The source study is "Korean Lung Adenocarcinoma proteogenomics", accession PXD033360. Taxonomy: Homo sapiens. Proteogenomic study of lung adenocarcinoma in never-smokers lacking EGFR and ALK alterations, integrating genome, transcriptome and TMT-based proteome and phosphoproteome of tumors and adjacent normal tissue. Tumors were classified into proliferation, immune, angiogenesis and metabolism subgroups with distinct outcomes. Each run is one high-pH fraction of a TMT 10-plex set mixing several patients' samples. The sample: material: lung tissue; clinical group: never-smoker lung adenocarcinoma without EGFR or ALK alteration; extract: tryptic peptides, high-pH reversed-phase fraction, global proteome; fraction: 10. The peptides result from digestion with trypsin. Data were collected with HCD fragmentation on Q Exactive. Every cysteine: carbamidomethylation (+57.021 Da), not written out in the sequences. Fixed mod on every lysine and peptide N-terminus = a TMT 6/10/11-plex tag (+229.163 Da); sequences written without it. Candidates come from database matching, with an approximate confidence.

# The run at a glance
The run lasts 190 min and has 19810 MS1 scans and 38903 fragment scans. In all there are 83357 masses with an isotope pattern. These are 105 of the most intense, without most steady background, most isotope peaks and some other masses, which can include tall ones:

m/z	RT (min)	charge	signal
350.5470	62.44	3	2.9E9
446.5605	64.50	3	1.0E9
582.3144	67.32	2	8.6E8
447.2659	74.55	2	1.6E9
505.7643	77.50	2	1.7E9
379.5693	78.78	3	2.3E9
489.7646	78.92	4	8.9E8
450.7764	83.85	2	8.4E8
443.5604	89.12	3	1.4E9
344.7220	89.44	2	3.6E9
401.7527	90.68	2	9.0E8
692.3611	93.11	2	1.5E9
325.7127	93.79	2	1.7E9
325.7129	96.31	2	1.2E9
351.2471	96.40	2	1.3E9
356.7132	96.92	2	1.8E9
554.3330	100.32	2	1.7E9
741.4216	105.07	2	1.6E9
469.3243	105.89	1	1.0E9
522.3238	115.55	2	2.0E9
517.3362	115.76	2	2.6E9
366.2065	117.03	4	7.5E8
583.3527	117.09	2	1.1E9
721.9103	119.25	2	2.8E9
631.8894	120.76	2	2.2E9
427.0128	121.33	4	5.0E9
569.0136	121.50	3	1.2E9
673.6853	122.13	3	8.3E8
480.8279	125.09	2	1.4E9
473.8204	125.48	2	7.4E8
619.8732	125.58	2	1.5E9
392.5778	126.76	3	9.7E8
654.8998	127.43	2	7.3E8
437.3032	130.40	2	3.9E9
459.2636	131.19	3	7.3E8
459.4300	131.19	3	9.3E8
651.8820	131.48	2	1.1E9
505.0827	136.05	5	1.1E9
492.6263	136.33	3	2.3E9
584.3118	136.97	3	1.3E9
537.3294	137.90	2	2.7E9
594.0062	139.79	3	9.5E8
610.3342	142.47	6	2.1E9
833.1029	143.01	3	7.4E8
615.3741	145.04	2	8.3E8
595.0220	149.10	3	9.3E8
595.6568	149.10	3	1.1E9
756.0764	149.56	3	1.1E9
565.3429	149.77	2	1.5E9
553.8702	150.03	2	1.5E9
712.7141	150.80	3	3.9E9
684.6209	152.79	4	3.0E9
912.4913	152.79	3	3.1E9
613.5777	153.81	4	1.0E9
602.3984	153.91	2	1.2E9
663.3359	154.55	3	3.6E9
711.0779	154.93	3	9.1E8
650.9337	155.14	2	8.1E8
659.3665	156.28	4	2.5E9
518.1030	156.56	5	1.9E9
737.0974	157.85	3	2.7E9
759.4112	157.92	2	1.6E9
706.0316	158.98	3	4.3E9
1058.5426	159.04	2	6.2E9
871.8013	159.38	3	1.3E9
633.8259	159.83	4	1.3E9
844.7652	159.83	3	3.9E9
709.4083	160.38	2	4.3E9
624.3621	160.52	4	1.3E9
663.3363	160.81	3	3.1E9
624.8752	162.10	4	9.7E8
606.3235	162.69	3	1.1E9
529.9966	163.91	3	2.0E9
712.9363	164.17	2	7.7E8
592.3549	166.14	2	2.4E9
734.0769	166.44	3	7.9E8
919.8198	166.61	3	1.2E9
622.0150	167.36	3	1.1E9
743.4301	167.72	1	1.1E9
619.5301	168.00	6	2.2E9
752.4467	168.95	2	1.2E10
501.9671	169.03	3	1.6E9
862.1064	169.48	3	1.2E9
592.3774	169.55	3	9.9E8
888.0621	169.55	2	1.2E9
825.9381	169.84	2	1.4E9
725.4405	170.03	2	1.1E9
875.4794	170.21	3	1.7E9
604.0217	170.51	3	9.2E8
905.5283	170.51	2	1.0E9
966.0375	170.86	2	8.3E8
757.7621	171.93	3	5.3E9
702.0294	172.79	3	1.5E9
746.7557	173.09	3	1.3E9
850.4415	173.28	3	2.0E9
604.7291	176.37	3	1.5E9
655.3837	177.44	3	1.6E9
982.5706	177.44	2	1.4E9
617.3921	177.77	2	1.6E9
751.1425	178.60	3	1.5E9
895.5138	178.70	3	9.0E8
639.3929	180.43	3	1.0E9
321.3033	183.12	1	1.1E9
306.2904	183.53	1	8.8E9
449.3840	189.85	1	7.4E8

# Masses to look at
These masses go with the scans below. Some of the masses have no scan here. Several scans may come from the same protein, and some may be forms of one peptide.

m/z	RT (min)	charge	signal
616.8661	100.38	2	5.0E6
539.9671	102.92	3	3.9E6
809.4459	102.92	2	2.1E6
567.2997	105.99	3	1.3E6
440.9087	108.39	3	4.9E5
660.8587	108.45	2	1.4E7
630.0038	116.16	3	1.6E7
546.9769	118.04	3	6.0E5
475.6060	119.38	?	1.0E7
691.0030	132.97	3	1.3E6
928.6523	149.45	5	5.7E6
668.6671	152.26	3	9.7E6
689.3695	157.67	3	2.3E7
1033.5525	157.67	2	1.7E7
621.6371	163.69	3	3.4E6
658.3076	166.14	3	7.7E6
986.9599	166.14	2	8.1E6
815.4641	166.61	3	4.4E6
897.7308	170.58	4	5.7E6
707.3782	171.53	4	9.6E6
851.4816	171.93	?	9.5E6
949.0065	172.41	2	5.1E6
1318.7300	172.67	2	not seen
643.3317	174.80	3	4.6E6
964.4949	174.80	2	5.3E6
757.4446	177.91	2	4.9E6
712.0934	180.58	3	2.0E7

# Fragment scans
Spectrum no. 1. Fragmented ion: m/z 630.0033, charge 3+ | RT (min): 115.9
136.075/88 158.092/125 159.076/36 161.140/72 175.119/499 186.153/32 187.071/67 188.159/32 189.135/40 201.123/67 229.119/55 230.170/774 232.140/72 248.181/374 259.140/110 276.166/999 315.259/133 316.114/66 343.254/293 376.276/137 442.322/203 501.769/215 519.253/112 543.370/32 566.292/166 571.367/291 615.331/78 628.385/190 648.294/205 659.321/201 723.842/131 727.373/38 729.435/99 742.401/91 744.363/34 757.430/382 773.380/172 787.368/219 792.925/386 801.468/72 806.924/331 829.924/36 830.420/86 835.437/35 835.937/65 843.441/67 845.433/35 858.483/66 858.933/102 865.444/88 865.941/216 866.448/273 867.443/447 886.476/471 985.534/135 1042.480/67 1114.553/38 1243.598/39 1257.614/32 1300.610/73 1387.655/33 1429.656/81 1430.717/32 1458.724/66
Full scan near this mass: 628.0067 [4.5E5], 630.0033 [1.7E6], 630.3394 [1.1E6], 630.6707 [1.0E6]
Likeliest peptide: LVEGEEVVRENETR (near certain)
Peak assignments: 175.119: y1 | 276.166: y2 | 519.253: y4 | 648.294: y5 | 501.769: y8++ | 566.292: y9++ | 659.321: y11++ | 723.842: y12++ | 773.380: y13++ | 343.254: b1 | 442.322: b2 | 571.367: b3 | 628.385: b4 | 757.430: b5 | 886.476: b6 | 985.534: b7 | 742.401: b11++ | 806.924: b12++ | 158.092: y1-NH3 | 259.140: y2-NH3 | 787.368: y6-NH3 | 1114.553: y9-NH3 | 1243.598: y10-NH3 | 1300.610: y11-NH3 | 1429.656: y12-NH3 | 315.259: a1 | 543.370: a3 | 729.435: a5 | 858.483: a6 | 159.076: int(EG-CO) | 187.071: int(EG) | 201.123: int(VE-CO) | 229.119: int(VE) | 316.114: int(EGE) | 230.170: whole tag

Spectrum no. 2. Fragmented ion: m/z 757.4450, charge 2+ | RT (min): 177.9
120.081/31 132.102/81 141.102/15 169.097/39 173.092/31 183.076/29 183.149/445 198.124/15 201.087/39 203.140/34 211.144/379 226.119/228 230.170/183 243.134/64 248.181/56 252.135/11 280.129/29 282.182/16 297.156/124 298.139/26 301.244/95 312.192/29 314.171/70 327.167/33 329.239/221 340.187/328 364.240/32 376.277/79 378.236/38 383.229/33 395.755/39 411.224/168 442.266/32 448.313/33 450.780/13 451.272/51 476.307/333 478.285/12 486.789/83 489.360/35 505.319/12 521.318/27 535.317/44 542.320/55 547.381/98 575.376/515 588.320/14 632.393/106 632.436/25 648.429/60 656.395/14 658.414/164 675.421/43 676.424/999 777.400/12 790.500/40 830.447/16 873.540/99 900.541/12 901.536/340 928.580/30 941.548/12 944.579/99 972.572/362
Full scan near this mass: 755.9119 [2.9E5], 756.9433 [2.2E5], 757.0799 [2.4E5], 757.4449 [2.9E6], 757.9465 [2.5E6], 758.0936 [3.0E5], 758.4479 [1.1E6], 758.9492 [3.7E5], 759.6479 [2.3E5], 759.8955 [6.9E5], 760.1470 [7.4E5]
Likeliest peptide: VFVTPQAPLEAI (near certain)
Peak assignments: 132.102: y1 | 203.140: y2 | 542.320: y5 | 329.239: b1 | 476.307: b2 | 575.376: b3 | 676.424: b4 | 901.536: b6 | 972.572: b7 | 314.171: y3-H2O | 658.414: b4-H2O | 301.244: a1 | 448.313: a2 | 547.381: a3 | 648.429: a4 | 873.540: a6 | 944.579: a7 | 141.102: int(AP-CO) | 169.097: int(AP) | 173.092: int(EA-CO) | 183.076: int(EA-H2O) | 183.149: int(PL-CO) | 198.124: int(PQ-CO) | 201.087: int(EA) | 211.144: int(PL) | 226.119: int(PQ) | 243.134: int(LE) | 282.182: int(APL) | 297.156: int(PQA) | 327.167: int(TPQ) | 340.187: int(PLE) | 411.224: int(APLE) | 120.081: immonium F | 230.170: whole tag

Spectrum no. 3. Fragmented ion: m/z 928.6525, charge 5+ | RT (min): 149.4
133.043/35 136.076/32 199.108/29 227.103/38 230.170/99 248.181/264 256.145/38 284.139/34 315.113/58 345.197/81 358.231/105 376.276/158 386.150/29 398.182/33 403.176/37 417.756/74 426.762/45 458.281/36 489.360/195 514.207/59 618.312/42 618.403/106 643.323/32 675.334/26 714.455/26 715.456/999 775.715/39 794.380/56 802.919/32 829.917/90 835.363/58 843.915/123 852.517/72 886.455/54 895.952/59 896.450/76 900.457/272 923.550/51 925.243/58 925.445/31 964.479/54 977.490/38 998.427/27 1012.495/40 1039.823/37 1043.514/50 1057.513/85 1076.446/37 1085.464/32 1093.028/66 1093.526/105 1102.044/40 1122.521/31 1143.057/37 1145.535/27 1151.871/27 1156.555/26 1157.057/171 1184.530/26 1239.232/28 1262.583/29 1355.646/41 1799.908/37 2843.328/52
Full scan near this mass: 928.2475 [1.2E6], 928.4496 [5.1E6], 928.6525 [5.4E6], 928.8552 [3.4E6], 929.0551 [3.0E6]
Likeliest peptide: DLCGCYSVSSVLPGCAEPWNHGKTFTCTAAYPESK isolated at M+2 (very likely)
Peak assignments: 376.276: y1 | 345.197: b1 | 458.281: b2 | 618.312: b3 | 675.334: b4 | 835.363: b5 | 998.427: b6 | 1085.464: b7 | 1184.530: b8 | 1262.583: b30+++ | 794.380: y12-NH3++ | 133.043: immonium C(cam) | 136.076: immonium Y | 230.170: whole tag

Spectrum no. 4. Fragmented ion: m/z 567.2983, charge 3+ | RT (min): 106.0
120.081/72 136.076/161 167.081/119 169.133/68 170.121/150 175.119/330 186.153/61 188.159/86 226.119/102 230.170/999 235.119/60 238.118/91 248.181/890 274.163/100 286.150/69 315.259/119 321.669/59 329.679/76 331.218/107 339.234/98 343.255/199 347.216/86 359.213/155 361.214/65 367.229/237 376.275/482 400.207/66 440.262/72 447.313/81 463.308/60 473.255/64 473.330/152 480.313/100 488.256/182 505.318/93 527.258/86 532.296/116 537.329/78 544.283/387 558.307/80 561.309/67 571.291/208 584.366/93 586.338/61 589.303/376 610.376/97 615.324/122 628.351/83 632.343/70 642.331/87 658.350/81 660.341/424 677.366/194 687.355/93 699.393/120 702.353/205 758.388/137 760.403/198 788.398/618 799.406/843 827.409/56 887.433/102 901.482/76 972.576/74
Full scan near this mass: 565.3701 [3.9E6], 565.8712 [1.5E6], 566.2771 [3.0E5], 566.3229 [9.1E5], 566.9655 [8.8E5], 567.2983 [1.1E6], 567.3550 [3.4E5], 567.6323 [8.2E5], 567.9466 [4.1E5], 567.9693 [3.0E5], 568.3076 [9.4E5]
Likeliest peptide: EETAQLPSAPQGSR (near certain)
Peak assignments: 175.119: y1 | 544.283: y5 | 615.324: y6 | 702.353: y7 | 799.406: y8 | 400.207: y8++ | 359.213: b1 | 488.256: b2 | 589.303: b3 | 660.341: b4 | 788.398: b5 | 901.482: b6 | 527.258: y5-NH3 | 571.291: b3-H2O | 642.331: b4-H2O | 331.218: a1 | 561.309: a3 | 632.343: a4 | 760.403: a5 | 230.170: whole tag

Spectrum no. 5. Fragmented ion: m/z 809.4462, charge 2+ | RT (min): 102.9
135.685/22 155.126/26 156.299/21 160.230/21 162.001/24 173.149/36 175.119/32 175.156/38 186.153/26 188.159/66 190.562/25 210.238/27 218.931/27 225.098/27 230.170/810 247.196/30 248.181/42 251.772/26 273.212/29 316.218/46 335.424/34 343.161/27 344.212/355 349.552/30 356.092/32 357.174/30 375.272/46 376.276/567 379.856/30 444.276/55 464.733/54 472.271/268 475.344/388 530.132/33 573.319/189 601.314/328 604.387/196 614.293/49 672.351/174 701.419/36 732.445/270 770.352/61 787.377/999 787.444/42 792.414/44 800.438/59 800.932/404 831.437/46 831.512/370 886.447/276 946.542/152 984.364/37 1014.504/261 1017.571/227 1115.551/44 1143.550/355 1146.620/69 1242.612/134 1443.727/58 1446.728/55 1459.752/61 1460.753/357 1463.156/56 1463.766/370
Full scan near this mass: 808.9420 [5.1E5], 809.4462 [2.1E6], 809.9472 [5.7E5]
Likeliest peptide: NQEADVQEVK (near certain)
Peak assignments: 376.276: y1 | 475.344: y2 | 604.387: y3 | 732.445: y4 | 831.512: y5 | 946.542: y6 | 1017.571: y7 | 1146.620: y8 | 344.212: b1 | 472.271: b2 | 601.314: b3 | 672.351: b4 | 787.377: b5 | 886.447: b6 | 1014.504: b7 | 1143.550: b8 | 1242.612: b9 | 770.352: b5-NH3 | 316.218: a1 | 444.276: a2 | 573.319: a3 | 1115.551: a8 | 800.438: p-H2O++ | 800.932: p-NH3++ | 343.161: int(DVQ) | 357.174: int(VQE) | 230.170: whole tag

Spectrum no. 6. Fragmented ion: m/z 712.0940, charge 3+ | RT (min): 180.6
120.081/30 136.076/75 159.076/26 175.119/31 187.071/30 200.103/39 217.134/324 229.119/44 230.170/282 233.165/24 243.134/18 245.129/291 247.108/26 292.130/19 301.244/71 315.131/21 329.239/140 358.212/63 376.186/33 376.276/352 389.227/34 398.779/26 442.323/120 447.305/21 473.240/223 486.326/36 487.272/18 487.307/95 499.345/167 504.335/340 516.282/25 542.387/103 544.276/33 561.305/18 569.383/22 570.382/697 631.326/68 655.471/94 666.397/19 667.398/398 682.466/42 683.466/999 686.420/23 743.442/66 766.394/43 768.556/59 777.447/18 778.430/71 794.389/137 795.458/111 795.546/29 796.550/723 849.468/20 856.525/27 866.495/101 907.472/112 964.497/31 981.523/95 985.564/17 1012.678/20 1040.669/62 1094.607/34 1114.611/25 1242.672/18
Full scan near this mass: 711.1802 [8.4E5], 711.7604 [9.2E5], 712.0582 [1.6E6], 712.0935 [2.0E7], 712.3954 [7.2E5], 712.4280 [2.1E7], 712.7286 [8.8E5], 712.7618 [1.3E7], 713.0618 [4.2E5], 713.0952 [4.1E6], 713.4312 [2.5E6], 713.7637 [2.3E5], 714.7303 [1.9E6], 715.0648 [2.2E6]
Likeliest peptide: VLGALLPFLDAQYQK (near certain)
Peak assignments: 376.276: y1 | 504.335: y2 | 667.398: y3 | 795.458: y4 | 866.495: y5 | 981.523: y6 | 1094.607: y7 | 329.239: b1 | 442.323: b2 | 499.345: b3 | 570.382: b4 | 683.466: b5 | 796.550: b6 | 1040.669: b8 | 486.326: y2-H2O | 487.307: y2-NH3 | 777.447: y4-H2O | 778.430: y4-NH3 | 849.468: y5-NH3 | 964.497: y6-NH3 | 301.244: a1 | 542.387: a4 | 655.471: a5 | 768.556: a6 | 1012.678: a8 | 159.076: int(DA-CO) | 187.071: int(DA) | 200.103: int(AQ) | 217.134: int(PF-CO) | 229.119: int(LD) | 245.129: int(PF) | 292.130: int(QY) | 315.131: int(DAQ) | 358.212: int(LPF) | 376.186: int(FLD) | 473.240: int(PFLD) | 544.276: int(PFLDA) | 120.081: immonium F | 136.076: immonium Y | 230.170: whole tag

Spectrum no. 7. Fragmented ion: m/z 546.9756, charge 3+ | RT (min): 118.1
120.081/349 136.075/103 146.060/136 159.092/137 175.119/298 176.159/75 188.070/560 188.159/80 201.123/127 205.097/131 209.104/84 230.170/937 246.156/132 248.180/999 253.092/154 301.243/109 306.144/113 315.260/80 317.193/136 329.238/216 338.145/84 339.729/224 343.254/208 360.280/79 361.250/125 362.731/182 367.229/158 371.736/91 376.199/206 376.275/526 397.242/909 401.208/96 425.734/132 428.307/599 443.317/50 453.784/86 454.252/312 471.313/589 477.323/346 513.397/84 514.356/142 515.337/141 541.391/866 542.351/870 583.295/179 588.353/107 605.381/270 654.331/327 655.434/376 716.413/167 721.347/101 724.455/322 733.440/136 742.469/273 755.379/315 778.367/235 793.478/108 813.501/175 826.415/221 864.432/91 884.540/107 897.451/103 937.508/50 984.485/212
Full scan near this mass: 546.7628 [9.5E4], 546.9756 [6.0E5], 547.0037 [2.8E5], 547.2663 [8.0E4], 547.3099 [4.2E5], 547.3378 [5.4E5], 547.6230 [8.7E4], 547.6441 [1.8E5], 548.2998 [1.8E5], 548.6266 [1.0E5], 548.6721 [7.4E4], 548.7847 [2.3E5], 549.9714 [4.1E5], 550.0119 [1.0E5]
Likeliest peptide: LQALSAATAEHAAR (near certain)
Peak assignments: 175.119: y1 | 246.156: y2 | 317.193: y3 | 454.252: y4 | 583.295: y5 | 654.331: y6 | 755.379: y7 | 826.415: y8 | 897.451: y9 | 984.485: y10 | 343.254: b1 | 471.313: b2 | 542.351: b3 | 655.434: b4 | 742.469: b5 | 813.501: b6 | 884.540: b7 | 724.455: b5-H2O | 315.260: a1 | 443.317: a2 | 514.356: a3 | 338.145: int(AEH) | 230.170: whole tag

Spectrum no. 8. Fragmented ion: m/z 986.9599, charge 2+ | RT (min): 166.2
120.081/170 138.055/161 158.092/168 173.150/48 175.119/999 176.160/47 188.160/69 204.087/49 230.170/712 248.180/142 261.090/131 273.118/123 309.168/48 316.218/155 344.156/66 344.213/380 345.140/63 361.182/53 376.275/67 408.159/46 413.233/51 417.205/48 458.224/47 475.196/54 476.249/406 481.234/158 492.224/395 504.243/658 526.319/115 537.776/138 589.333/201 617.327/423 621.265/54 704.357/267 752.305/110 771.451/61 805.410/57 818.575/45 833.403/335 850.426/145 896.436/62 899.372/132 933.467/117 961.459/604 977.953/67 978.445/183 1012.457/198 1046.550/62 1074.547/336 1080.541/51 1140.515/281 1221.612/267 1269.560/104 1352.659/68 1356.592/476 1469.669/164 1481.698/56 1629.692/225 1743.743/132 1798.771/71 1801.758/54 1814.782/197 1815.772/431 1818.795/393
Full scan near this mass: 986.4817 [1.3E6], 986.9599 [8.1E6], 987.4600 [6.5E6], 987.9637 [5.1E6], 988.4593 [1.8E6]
Likeliest peptide: NCISEQLFMEMADR (near certain)
Peak assignments: 175.119: y1 | 361.182: y3 | 492.224: y4 | 621.265: y5 | 752.305: y6 | 899.372: y7 | 1012.457: y8 | 1140.515: y9 | 1269.560: y10 | 1356.592: y11 | 1469.669: y12 | 1629.692: y13 | 344.213: b1 | 504.243: b2 | 617.327: b3 | 704.357: b4 | 833.403: b5 | 961.459: b6 | 1074.547: b7 | 1221.612: b8 | 1352.659: b9 | 1481.698: b10 | 158.092: y1-NH3 | 273.118: y2-NH3 | 344.156: y3-NH3 | 475.196: y4-NH3 | 316.218: a1 | 476.249: a2 | 589.333: a3 | 805.410: a5 | 933.467: a6 | 1046.550: a7 | 977.953: p-H2O++ | 978.445: p-NH3++ | 261.090: int(ME) | 345.140: int(SEQ) | 408.159: int(FME) | 458.224: int(ISEQ) | 120.081: immonium F | 230.170: whole tag

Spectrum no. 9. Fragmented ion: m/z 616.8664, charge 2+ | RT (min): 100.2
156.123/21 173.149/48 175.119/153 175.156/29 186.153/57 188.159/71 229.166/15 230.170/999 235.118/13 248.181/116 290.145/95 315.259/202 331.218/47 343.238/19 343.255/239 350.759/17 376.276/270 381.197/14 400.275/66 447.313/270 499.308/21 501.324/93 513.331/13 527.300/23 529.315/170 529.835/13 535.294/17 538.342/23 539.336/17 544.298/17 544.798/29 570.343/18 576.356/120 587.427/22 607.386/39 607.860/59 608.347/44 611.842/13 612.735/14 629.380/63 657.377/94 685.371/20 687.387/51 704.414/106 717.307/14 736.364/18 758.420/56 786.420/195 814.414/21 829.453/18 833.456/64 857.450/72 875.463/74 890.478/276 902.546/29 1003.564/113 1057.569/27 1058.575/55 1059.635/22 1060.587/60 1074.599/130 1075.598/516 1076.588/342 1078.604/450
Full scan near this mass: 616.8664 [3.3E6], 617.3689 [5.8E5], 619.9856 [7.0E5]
Likeliest peptide: LGEQEAK (near certain)
Peak assignments: 376.276: y1 | 447.313: y2 | 576.356: y3 | 704.414: y4 | 833.456: y5 | 890.478: y6 | 343.255: b1 | 400.275: b2 | 529.315: b3 | 657.377: b4 | 786.420: b5 | 857.450: b6 | 687.387: y4-NH3 | 315.259: a1 | 501.324: a3 | 629.380: a4 | 758.420: a5 | 607.860: p-H2O++ | 608.347: p-NH3++ | 230.170: whole tag

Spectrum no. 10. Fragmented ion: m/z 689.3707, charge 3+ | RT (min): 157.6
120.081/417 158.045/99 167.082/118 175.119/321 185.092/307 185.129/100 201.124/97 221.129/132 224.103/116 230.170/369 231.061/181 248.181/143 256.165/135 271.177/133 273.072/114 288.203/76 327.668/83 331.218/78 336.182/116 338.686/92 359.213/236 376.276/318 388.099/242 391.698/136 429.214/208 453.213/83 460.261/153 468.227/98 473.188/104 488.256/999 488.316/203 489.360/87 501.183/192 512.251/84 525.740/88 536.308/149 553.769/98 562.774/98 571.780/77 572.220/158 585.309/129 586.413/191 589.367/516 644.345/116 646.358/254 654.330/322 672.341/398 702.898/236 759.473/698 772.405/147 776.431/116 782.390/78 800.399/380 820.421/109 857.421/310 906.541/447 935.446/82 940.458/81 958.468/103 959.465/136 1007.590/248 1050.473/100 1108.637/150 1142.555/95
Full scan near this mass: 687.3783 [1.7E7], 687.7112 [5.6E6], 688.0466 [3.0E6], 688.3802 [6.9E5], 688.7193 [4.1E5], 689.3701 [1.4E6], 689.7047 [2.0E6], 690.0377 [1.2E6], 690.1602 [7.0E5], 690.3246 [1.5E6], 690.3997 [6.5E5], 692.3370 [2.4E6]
Likeliest peptide: Q[Deamidated]EPSQGTTTFAVTSILR (near certain)
Peak assignments: 175.119: y1 | 288.203: y2 | 488.316: y4 | 589.367: y5 | 759.473: y7 | 906.541: y8 | 1007.590: y9 | 1108.637: y10 | 359.213: b1 | 488.256: b2 | 585.309: b3 | 672.341: b4 | 800.399: b5 | 857.421: b6 | 958.468: b7 | 271.177: y2-NH3 | 654.330: b4-H2O | 782.390: b5-H2O | 940.458: b7-H2O | 1142.555: b9-H2O | 331.218: a1 | 460.261: a2 | 644.345: a4 | 772.405: a5 | 167.082: int(PS-H2O) | 185.092: int(PS) | 201.124: int(VT) | 120.081: immonium F | 230.170: whole tag

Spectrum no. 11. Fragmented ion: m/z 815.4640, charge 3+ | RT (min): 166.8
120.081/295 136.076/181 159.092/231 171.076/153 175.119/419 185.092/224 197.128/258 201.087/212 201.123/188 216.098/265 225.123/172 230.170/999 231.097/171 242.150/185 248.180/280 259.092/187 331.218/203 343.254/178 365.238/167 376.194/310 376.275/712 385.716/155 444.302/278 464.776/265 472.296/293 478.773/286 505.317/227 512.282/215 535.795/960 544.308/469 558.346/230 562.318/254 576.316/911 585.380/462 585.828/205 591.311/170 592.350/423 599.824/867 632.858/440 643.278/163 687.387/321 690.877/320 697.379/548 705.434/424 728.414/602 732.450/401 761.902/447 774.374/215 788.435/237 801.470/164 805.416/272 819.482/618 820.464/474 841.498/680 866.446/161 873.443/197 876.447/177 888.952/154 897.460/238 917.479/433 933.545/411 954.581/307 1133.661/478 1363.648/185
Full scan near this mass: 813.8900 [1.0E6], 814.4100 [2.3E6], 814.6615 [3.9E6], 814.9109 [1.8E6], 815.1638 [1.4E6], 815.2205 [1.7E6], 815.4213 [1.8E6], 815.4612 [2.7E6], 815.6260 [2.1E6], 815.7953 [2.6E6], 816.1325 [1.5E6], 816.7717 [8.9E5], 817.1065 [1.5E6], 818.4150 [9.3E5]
Likeliest peptide: ELLFSHNQISILDLSEK (near certain)
Peak assignments: 376.275: y1 | 505.317: y2 | 592.350: y3 | 705.434: y4 | 820.464: y5 | 933.545: y6 | 1133.661: y8 | 472.296: b2 | 585.380: b3 | 732.450: b4 | 819.482: b5 | 478.773: b6++ | 535.795: b7++ | 599.824: b8++ | 801.470: b5-H2O | 591.311: b8-NH3++ | 690.877: b10-H2O++ | 331.218: a1 | 444.302: a2 | 120.081: immonium F | 230.170: whole tag

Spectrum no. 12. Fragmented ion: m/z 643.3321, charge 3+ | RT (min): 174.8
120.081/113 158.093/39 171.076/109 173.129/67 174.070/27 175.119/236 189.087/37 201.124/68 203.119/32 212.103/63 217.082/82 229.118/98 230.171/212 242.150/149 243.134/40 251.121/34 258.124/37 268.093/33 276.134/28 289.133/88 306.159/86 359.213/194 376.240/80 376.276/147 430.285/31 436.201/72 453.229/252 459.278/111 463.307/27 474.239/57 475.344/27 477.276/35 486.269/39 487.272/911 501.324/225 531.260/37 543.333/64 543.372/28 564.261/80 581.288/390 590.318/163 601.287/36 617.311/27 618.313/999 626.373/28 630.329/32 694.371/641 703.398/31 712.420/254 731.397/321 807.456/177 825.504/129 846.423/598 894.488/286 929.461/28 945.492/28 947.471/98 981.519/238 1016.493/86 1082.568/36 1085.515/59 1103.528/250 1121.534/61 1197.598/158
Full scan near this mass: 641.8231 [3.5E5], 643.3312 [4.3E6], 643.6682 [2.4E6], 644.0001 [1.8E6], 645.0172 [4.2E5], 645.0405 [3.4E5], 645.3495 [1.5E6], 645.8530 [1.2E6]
Likeliest peptide: EQMLDTSSLLQFMR (near certain)
Peak assignments: 175.119: y1 | 306.159: y2 | 453.229: y3 | 581.288: y4 | 694.371: y5 | 807.456: y6 | 894.488: y7 | 981.519: y8 | 1082.568: y9 | 1197.598: y10 | 359.213: b1 | 487.272: b2 | 618.313: b3 | 731.397: b4 | 846.423: b5 | 947.471: b6 | 1121.534: b8 | 158.093: y1-NH3 | 289.133: y2-NH3 | 436.201: y3-NH3 | 564.261: y4-NH3 | 601.287: b3-NH3 | 929.461: b6-H2O | 1016.493: b7-H2O | 1103.528: b8-H2O | 459.278: a2 | 590.318: a3 | 703.398: a4 | 171.076: int(TS-H2O) | 173.129: int(SL-CO) | 189.087: int(TS) | 201.124: int(SL) | 217.082: int(DT) | 229.118: int(LD) | 242.150: int(LQ) | 276.134: int(QF) | 120.081: immonium F | 230.171: whole tag

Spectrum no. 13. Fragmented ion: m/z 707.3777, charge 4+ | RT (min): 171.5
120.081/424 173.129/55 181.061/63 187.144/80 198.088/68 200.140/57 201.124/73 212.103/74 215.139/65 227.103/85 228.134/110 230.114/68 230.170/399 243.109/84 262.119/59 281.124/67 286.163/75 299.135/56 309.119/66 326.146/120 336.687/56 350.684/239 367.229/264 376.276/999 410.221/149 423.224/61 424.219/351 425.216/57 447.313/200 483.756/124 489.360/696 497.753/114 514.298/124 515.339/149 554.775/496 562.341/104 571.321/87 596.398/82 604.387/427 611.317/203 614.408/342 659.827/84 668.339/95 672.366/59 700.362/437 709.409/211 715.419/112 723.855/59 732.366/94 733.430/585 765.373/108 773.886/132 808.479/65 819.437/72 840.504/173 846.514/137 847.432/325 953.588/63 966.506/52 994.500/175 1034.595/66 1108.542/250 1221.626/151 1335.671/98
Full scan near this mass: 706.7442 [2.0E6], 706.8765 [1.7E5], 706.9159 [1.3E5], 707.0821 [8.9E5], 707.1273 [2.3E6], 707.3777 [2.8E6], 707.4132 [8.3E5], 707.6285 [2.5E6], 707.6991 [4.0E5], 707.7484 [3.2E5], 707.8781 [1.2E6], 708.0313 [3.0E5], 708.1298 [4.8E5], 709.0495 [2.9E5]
Likeliest peptide: HFGEFFNLNQTVQSTIEDIK isolated at M+1 (near certain)
Peak assignments: 376.276: y1 | 489.360: y2 | 604.387: y3 | 733.430: y4 | 846.514: y5 | 1034.595: y7 | 367.229: b1 | 514.298: b2 | 571.321: b3 | 286.163: b3++ | 700.362: b4 | 350.684: b4++ | 847.432: b5 | 424.219: b5++ | 994.500: b6 | 497.753: b6++ | 1108.542: b7 | 554.775: b7++ | 1221.626: b8 | 611.317: b8++ | 1335.671: b9 | 668.339: b9++ | 732.366: b10++ | 715.419: y4-H2O | 659.827: b9-NH3++ | 723.855: b10-NH3++ | 773.886: b11-H2O++ | 672.366: a4 | 819.437: a5 | 966.506: a6 | 173.129: int(TV-CO) | 187.144: int(TI-CO) | 200.140: int(NL-CO) | 201.124: int(TV) | 212.103: int(QT-H2O) | 215.139: int(TI) | 228.134: int(NL) | 230.114: int(QT) | 243.109: int(NQ) | 262.119: int(FN) | 120.081: immonium F | 230.170: whole tag

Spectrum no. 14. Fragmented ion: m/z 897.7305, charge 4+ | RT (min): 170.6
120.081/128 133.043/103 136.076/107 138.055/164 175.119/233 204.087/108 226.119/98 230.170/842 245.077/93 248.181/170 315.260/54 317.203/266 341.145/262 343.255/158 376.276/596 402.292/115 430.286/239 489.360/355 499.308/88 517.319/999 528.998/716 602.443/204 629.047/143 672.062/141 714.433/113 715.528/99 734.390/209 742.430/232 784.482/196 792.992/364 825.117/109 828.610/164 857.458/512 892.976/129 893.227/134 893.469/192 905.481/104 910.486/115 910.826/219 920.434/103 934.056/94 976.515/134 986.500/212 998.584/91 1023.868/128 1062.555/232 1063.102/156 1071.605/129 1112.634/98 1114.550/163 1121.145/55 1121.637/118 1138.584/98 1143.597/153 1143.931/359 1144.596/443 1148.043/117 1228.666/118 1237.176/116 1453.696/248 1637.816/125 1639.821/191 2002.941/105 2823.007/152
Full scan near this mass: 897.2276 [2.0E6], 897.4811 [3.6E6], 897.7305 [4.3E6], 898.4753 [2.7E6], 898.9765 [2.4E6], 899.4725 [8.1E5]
Likeliest peptide: SLSPQDEQCAVEEALDWRREELLLLK isolated at M+2 (near certain)
Peak assignments: 376.276: y1 | 489.360: y2 | 602.443: y3 | 715.528: y4 | 828.610: y5 | 792.992: y10++ | 528.998: y10+++ | 1071.605: y15++ | 1121.145: y16++ | 910.486: y20+++ | 1023.868: y23+++ | 317.203: b1 | 430.286: b2 | 517.319: b3 | 742.430: b5 | 857.458: b6 | 986.500: b7 | 1114.550: b8 | 784.482: y10-NH3++ | 934.056: y13-NH3++ | 998.584: y14-NH3++ | 1063.102: y15-NH3++ | 1112.634: y16-NH3++ | 499.308: b3-H2O | 402.292: a2 | 714.433: a5 | 892.976: p-NH3++++ | 226.119: int(PQ) | 245.077: int(DE) | 341.145: int(PQD) | 133.043: immonium C(cam) | 230.170: whole tag | 893.227: p-NH3++++ iso1 | 910.826: y20+++ iso1 | 1121.637: y16++ iso1

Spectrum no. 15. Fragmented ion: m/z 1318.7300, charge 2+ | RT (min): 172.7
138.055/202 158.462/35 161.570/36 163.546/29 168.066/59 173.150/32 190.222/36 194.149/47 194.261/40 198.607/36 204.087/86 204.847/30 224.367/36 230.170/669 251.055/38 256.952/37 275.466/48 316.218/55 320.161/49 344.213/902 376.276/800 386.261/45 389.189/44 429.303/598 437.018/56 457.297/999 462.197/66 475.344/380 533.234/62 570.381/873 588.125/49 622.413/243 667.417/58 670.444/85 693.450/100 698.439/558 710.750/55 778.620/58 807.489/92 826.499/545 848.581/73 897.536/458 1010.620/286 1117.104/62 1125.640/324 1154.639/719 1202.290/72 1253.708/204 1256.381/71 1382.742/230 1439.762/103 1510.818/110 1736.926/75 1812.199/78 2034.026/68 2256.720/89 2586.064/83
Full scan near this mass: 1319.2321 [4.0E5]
Likeliest peptide: NIIQQAIDAGEVPSYNAFVK isolated at M+1 (near certain)
Peak assignments: 376.276: y1 | 475.344: y2 | 622.413: y3 | 693.450: y4 | 807.489: y5 | 1154.639: y8 | 1439.762: y11 | 1510.818: y12 | 344.213: b1 | 457.297: b2 | 570.381: b3 | 698.439: b4 | 826.499: b5 | 897.536: b6 | 1010.620: b7 | 1125.640: b8 | 1253.708: b10 | 1382.742: b11 | 316.218: a1 | 429.303: a2 | 670.444: a4 | 462.197: int(PSYN) | 533.234: int(PSYNA) | 230.170: whole tag

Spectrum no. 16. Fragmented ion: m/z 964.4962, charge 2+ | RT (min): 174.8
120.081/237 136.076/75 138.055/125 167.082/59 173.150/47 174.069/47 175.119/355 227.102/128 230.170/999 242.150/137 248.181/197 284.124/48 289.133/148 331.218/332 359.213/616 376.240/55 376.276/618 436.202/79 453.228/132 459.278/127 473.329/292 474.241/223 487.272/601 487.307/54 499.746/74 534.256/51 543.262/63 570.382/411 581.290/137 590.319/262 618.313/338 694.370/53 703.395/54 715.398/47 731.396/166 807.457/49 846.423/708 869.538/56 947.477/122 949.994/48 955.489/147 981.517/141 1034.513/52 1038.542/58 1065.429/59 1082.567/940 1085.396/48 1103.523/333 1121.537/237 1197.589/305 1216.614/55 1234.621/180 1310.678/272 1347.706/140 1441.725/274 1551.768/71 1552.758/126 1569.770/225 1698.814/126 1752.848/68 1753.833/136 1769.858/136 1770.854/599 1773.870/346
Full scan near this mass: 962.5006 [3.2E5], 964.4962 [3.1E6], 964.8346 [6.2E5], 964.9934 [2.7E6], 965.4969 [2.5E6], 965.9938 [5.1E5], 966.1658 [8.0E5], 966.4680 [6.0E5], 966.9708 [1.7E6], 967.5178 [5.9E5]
Same neutral mass as scan 12, at another charge and at about the same time. Shared peaks include that scan's y1, y3, y4, y5, y6, y8, y9 and y10.
Likeliest peptide: EQMLDTSSLLQFMR (near certain)
Peak assignments: 175.119: y1 | 453.228: y3 | 581.290: y4 | 694.370: y5 | 807.457: y6 | 981.517: y8 | 1082.567: y9 | 1197.589: y10 | 1310.678: y11 | 1441.725: y12 | 1569.770: y13 | 359.213: b1 | 487.272: b2 | 618.313: b3 | 731.396: b4 | 846.423: b5 | 947.477: b6 | 1034.513: b7 | 1121.537: b8 | 1234.621: b9 | 1347.706: b10 | 289.133: y2-NH3 | 436.202: y3-NH3 | 1551.768: y13-H2O | 1552.758: y13-NH3 | 1103.523: b8-H2O | 1216.614: b9-H2O | 331.218: a1 | 459.278: a2 | 590.319: a3 | 955.489: p-H2O++ | 242.150: int(LQ) | 120.081: immonium F | 230.170: whole tag

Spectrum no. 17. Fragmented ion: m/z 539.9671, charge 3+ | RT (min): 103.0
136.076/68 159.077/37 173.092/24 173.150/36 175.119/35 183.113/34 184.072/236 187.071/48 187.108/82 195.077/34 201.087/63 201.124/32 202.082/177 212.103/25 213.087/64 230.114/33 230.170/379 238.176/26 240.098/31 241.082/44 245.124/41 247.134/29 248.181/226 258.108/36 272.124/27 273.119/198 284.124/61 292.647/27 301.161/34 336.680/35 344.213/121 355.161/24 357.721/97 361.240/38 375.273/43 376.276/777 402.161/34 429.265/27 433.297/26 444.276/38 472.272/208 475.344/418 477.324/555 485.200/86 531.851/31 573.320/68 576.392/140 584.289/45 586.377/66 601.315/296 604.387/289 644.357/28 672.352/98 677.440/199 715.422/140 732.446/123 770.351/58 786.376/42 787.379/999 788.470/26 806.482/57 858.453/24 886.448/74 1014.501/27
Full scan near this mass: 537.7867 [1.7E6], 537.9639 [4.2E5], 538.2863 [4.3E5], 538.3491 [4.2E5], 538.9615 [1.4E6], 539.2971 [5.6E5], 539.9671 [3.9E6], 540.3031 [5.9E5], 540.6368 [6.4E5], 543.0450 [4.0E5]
Same neutral mass as scan 5, at another charge and at about the same time. The peaks in common include that scan's b4, b5, b6, b7, y1, y2, y3 and y4.
Likeliest peptide: NQEADVQEVK (near certain)
Peak assignments: 376.276: y1 | 475.344: y2 | 238.176: y2++ | 604.387: y3 | 732.446: y4 | 344.213: b1 | 472.272: b2 | 601.315: b3 | 672.352: b4 | 787.379: b5 | 886.448: b6 | 1014.501: b7 | 586.377: y3-H2O | 715.422: y4-NH3 | 357.721: y4-H2O++ | 584.289: b3-NH3 | 770.351: b5-NH3 | 444.276: a2 | 573.320: a3 | 644.357: a4 | 858.453: a6 | 159.077: int(AD-CO) | 173.092: int(EA-CO) | 187.071: int(AD) | 201.087: int(EA) | 230.114: int(QE-CO) | 240.098: int(QE-H2O) | 258.108: int(QE) | 230.170: whole tag

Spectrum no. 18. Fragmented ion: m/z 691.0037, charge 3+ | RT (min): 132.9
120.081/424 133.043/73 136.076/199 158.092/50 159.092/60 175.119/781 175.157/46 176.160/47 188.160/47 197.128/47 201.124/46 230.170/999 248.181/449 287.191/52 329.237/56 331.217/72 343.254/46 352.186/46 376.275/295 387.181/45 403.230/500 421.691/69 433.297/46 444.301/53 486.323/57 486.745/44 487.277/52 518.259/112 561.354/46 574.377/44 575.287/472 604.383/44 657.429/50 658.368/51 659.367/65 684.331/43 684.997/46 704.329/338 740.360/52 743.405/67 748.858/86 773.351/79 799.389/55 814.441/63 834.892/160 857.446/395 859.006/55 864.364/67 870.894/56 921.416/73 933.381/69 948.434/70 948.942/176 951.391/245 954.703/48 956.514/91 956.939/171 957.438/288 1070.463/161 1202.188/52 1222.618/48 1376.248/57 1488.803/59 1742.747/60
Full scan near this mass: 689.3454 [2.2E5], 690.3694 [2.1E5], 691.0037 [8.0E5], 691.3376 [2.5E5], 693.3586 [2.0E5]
Likeliest peptide: TEDECSFVSLRDVER (near certain)
Peak assignments: 175.119: y1 | 403.230: y3 | 518.259: y4 | 487.277: y8++ | 684.331: y11++ | 748.858: y12++ | 870.894: y14++ | 331.217: b1 | 575.287: b3 | 704.329: b4 | 864.364: b5 | 951.391: b6 | 834.892: b12++ | 948.942: b14++ | 158.092: y1-NH3 | 857.446: y7-NH3 | 956.514: y8-NH3 | 933.381: b6-H2O | 684.997: p-H2O+++ | 201.124: int(SL) | 120.081: immonium F | 133.043: immonium C(cam) | 230.170: whole tag

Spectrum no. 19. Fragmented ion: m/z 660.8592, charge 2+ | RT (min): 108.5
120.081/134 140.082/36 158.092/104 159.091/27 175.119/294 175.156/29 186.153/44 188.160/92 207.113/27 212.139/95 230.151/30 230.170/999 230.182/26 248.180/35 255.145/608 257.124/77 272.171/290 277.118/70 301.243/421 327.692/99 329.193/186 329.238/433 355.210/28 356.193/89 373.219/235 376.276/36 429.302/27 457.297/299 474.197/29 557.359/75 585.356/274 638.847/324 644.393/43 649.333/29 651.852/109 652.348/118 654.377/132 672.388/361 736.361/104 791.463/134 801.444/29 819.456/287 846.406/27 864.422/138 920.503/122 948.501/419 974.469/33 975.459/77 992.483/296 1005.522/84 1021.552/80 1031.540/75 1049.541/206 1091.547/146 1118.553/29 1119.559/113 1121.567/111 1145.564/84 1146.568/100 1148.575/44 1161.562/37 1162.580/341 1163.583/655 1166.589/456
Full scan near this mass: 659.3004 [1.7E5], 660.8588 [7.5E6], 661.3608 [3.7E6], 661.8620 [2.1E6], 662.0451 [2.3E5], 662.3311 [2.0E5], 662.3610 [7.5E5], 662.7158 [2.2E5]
Likeliest peptide: VQQSFETPR (near certain)
Peak assignments: 175.119: y1 | 272.171: y2 | 373.219: y3 | 649.333: y5 | 736.361: y6 | 864.422: y7 | 992.483: y8 | 329.238: b1 | 457.297: b2 | 585.356: b3 | 672.388: b4 | 819.456: b5 | 948.501: b6 | 1049.541: b7 | 158.092: y1-NH3 | 255.145: y2-NH3 | 355.210: y3-H2O | 356.193: y3-NH3 | 846.406: y7-H2O | 974.469: y8-H2O | 975.459: y8-NH3 | 654.377: b4-H2O | 801.444: b5-H2O | 1031.540: b7-H2O | 301.243: a1 | 429.302: a2 | 557.359: a3 | 644.393: a4 | 791.463: a5 | 920.503: a6 | 1021.552: a7 | 651.852: p-H2O++ | 652.348: p-NH3++ | 257.124: int(QQ) | 277.118: int(FE) | 120.081: immonium F | 230.170: whole tag

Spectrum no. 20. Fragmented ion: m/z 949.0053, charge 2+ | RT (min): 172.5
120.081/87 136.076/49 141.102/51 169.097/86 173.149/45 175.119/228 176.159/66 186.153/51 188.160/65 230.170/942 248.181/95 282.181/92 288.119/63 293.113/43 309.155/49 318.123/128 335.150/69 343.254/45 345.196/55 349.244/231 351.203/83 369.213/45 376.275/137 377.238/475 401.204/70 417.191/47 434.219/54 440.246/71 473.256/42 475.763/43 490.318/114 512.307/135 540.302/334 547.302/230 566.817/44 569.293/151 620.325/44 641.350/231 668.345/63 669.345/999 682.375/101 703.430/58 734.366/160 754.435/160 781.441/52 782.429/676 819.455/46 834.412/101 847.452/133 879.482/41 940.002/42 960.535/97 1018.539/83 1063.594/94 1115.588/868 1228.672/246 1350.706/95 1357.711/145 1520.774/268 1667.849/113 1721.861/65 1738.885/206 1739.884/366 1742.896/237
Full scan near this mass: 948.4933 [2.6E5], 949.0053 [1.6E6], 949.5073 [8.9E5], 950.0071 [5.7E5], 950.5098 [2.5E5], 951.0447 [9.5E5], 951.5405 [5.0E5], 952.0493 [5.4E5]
Likeliest peptide: FYELPALSAEIVCR (near certain)
Peak assignments: 175.119: y1 | 335.150: y2 | 434.219: y3 | 547.302: y4 | 834.412: y7 | 1018.539: y9 | 1115.588: y10 | 1228.672: y11 | 1357.711: y12 | 1520.774: y13 | 377.238: b1 | 540.302: b2 | 669.345: b3 | 782.429: b4 | 879.482: b5 | 1063.594: b7 | 1350.706: b10 | 318.123: y2-NH3 | 417.191: y3-NH3 | 349.244: a1 | 512.307: a2 | 641.350: a3 | 754.435: a4 | 940.002: p-H2O++ | 141.102: int(PA-CO) | 169.097: int(PA) | 282.181: int(LPA) | 288.119: int(SAE) | 293.113: int(YE) | 369.213: int(PALS) | 401.204: int(LSAE) | 569.293: int(PALSAE) | 120.081: immonium F | 136.076: immonium Y | 230.170: whole tag

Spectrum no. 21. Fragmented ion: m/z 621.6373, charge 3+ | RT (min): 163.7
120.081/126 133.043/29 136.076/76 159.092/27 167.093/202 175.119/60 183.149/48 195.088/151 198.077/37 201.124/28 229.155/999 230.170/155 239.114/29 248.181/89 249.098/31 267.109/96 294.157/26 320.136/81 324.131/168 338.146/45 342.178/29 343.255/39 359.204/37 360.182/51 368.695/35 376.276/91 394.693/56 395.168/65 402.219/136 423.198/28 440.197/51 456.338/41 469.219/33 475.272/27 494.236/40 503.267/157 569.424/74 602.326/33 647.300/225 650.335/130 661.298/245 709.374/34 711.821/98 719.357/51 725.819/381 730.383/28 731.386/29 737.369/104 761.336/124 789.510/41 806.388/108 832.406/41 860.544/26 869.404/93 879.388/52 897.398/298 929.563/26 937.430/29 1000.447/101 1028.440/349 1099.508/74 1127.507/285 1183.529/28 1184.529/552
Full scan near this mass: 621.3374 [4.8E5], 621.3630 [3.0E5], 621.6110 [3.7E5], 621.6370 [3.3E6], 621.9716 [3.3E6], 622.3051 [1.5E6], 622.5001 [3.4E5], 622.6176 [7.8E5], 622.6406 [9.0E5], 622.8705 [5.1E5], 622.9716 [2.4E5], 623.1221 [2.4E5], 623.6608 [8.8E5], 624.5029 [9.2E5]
Likeliest peptide: GDTFSCMVGHEALPL (near certain)
Peak assignments: 229.155: y2 | 402.219: b2 | 503.267: b3 | 650.335: b4 | 737.369: b5 | 897.398: b6 | 1028.440: b7 | 1127.507: b8 | 1184.529: b9 | 661.298: b10++ | 725.819: b11++ | 761.336: b12++ | 719.357: b5-H2O | 879.388: b6-H2O | 475.272: a3 | 709.374: a5 | 869.404: a6 | 1000.447: a7 | 1099.508: a8 | 167.093: int(GH-CO) | 195.088: int(GH) | 239.114: int(HE-CO) | 249.098: int(HE-H2O) | 267.109: int(HE) | 294.157: int(VGH) | 320.136: int(HEA-H2O) | 324.131: int(GHE) | 338.146: int(HEA) | 395.168: int(GHEA) | 423.198: int(VGHE) | 120.081: immonium F | 133.043: immonium C(cam) | 230.170: whole tag

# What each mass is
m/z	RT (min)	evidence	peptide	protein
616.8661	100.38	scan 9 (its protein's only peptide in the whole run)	LGEQEAK	KPNA1 (rests on one peptide)
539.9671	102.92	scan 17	NQEADVQEVK	RNF213
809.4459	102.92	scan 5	NQEADVQEVK	RNF213
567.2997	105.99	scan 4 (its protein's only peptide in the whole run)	EETAQLPSAPQGSR	PYM1 (rests on one peptide)
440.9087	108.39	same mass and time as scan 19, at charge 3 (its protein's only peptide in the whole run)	VQQSFETPR	CASP4 (rests on one peptide)
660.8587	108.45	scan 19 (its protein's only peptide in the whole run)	VQQSFETPR	CASP4 (rests on one peptide)
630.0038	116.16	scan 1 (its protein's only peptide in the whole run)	LVEGEEVVRENETR	MX2 (rests on one peptide)
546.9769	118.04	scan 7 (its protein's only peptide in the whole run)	LQALSAATAEHAAR	RASSF7 (rests on one peptide)
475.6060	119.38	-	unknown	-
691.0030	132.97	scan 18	TEDECSFVSLRDVER	RNF213
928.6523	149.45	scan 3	DLCGCYSVSSVLPGCAEPWNHGKTFTCTAAYPESK isolated at M+2	IGHA1
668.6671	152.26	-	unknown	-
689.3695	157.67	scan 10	Q[Deamidated]EPSQGTTTFAVTSILR	IGHA1
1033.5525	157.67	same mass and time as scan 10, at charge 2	Q[Deamidated]EPSQGTTTFAVTSILR	IGHA1
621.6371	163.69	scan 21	GDTFSCMVGHEALPL	IGHA1
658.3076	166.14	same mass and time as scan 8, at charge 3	NCISEQLFMEMADR	NAGA
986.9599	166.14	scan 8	NCISEQLFMEMADR	NAGA
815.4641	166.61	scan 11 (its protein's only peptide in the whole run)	ELLFSHNQISILDLSEK	LRRK2 (rests on one peptide)
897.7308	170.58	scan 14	SLSPQDEQCAVEEALDWRREELLLLK isolated at M+2	RNF213
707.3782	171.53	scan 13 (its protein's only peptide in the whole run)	HFGEFFNLNQTVQSTIEDIK isolated at M+1	MX2 (rests on one peptide)
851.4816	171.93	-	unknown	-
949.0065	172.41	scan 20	FYELPALSAEIVCR	RNF213
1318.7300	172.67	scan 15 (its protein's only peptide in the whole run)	NIIQQAIDAGEVPSYNAFVK isolated at M+1	DNAJC9 (rests on one peptide)
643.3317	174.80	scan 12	EQMLDTSSLLQFMR	RNF213
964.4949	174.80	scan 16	EQMLDTSSLLQFMR	RNF213
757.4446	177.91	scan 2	VFVTPQAPLEAI	RNF213
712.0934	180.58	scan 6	VLGALLPFLDAQYQK	RNF213

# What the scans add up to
- Scans 1 and 13: 2 peptides of Interferon-induced GTP-binding protein Mx2 (MX2, P20592). These scans cover residues 436-449 and 538-557 of its 715 residues.
- Scans 2, 5, 6, 12, 14, 16, 17, 18 and 20: 7 peptides of E3 ubiquitin-protein ligase RNF213 (RNF213, Q63HN8). These scans cover residues 360-369, 732-745, 864-877, 1126-1151, 1948-1959, 2035-2049 and 2629-2643 of its 5207 residues.
- Scans 3, 10 and 21: 3 peptides of Immunoglobulin heavy constant alpha 1 (IGHA1, P01876). These scans cover residues 178-212, 283-299 and 308-322 of its 398 residues.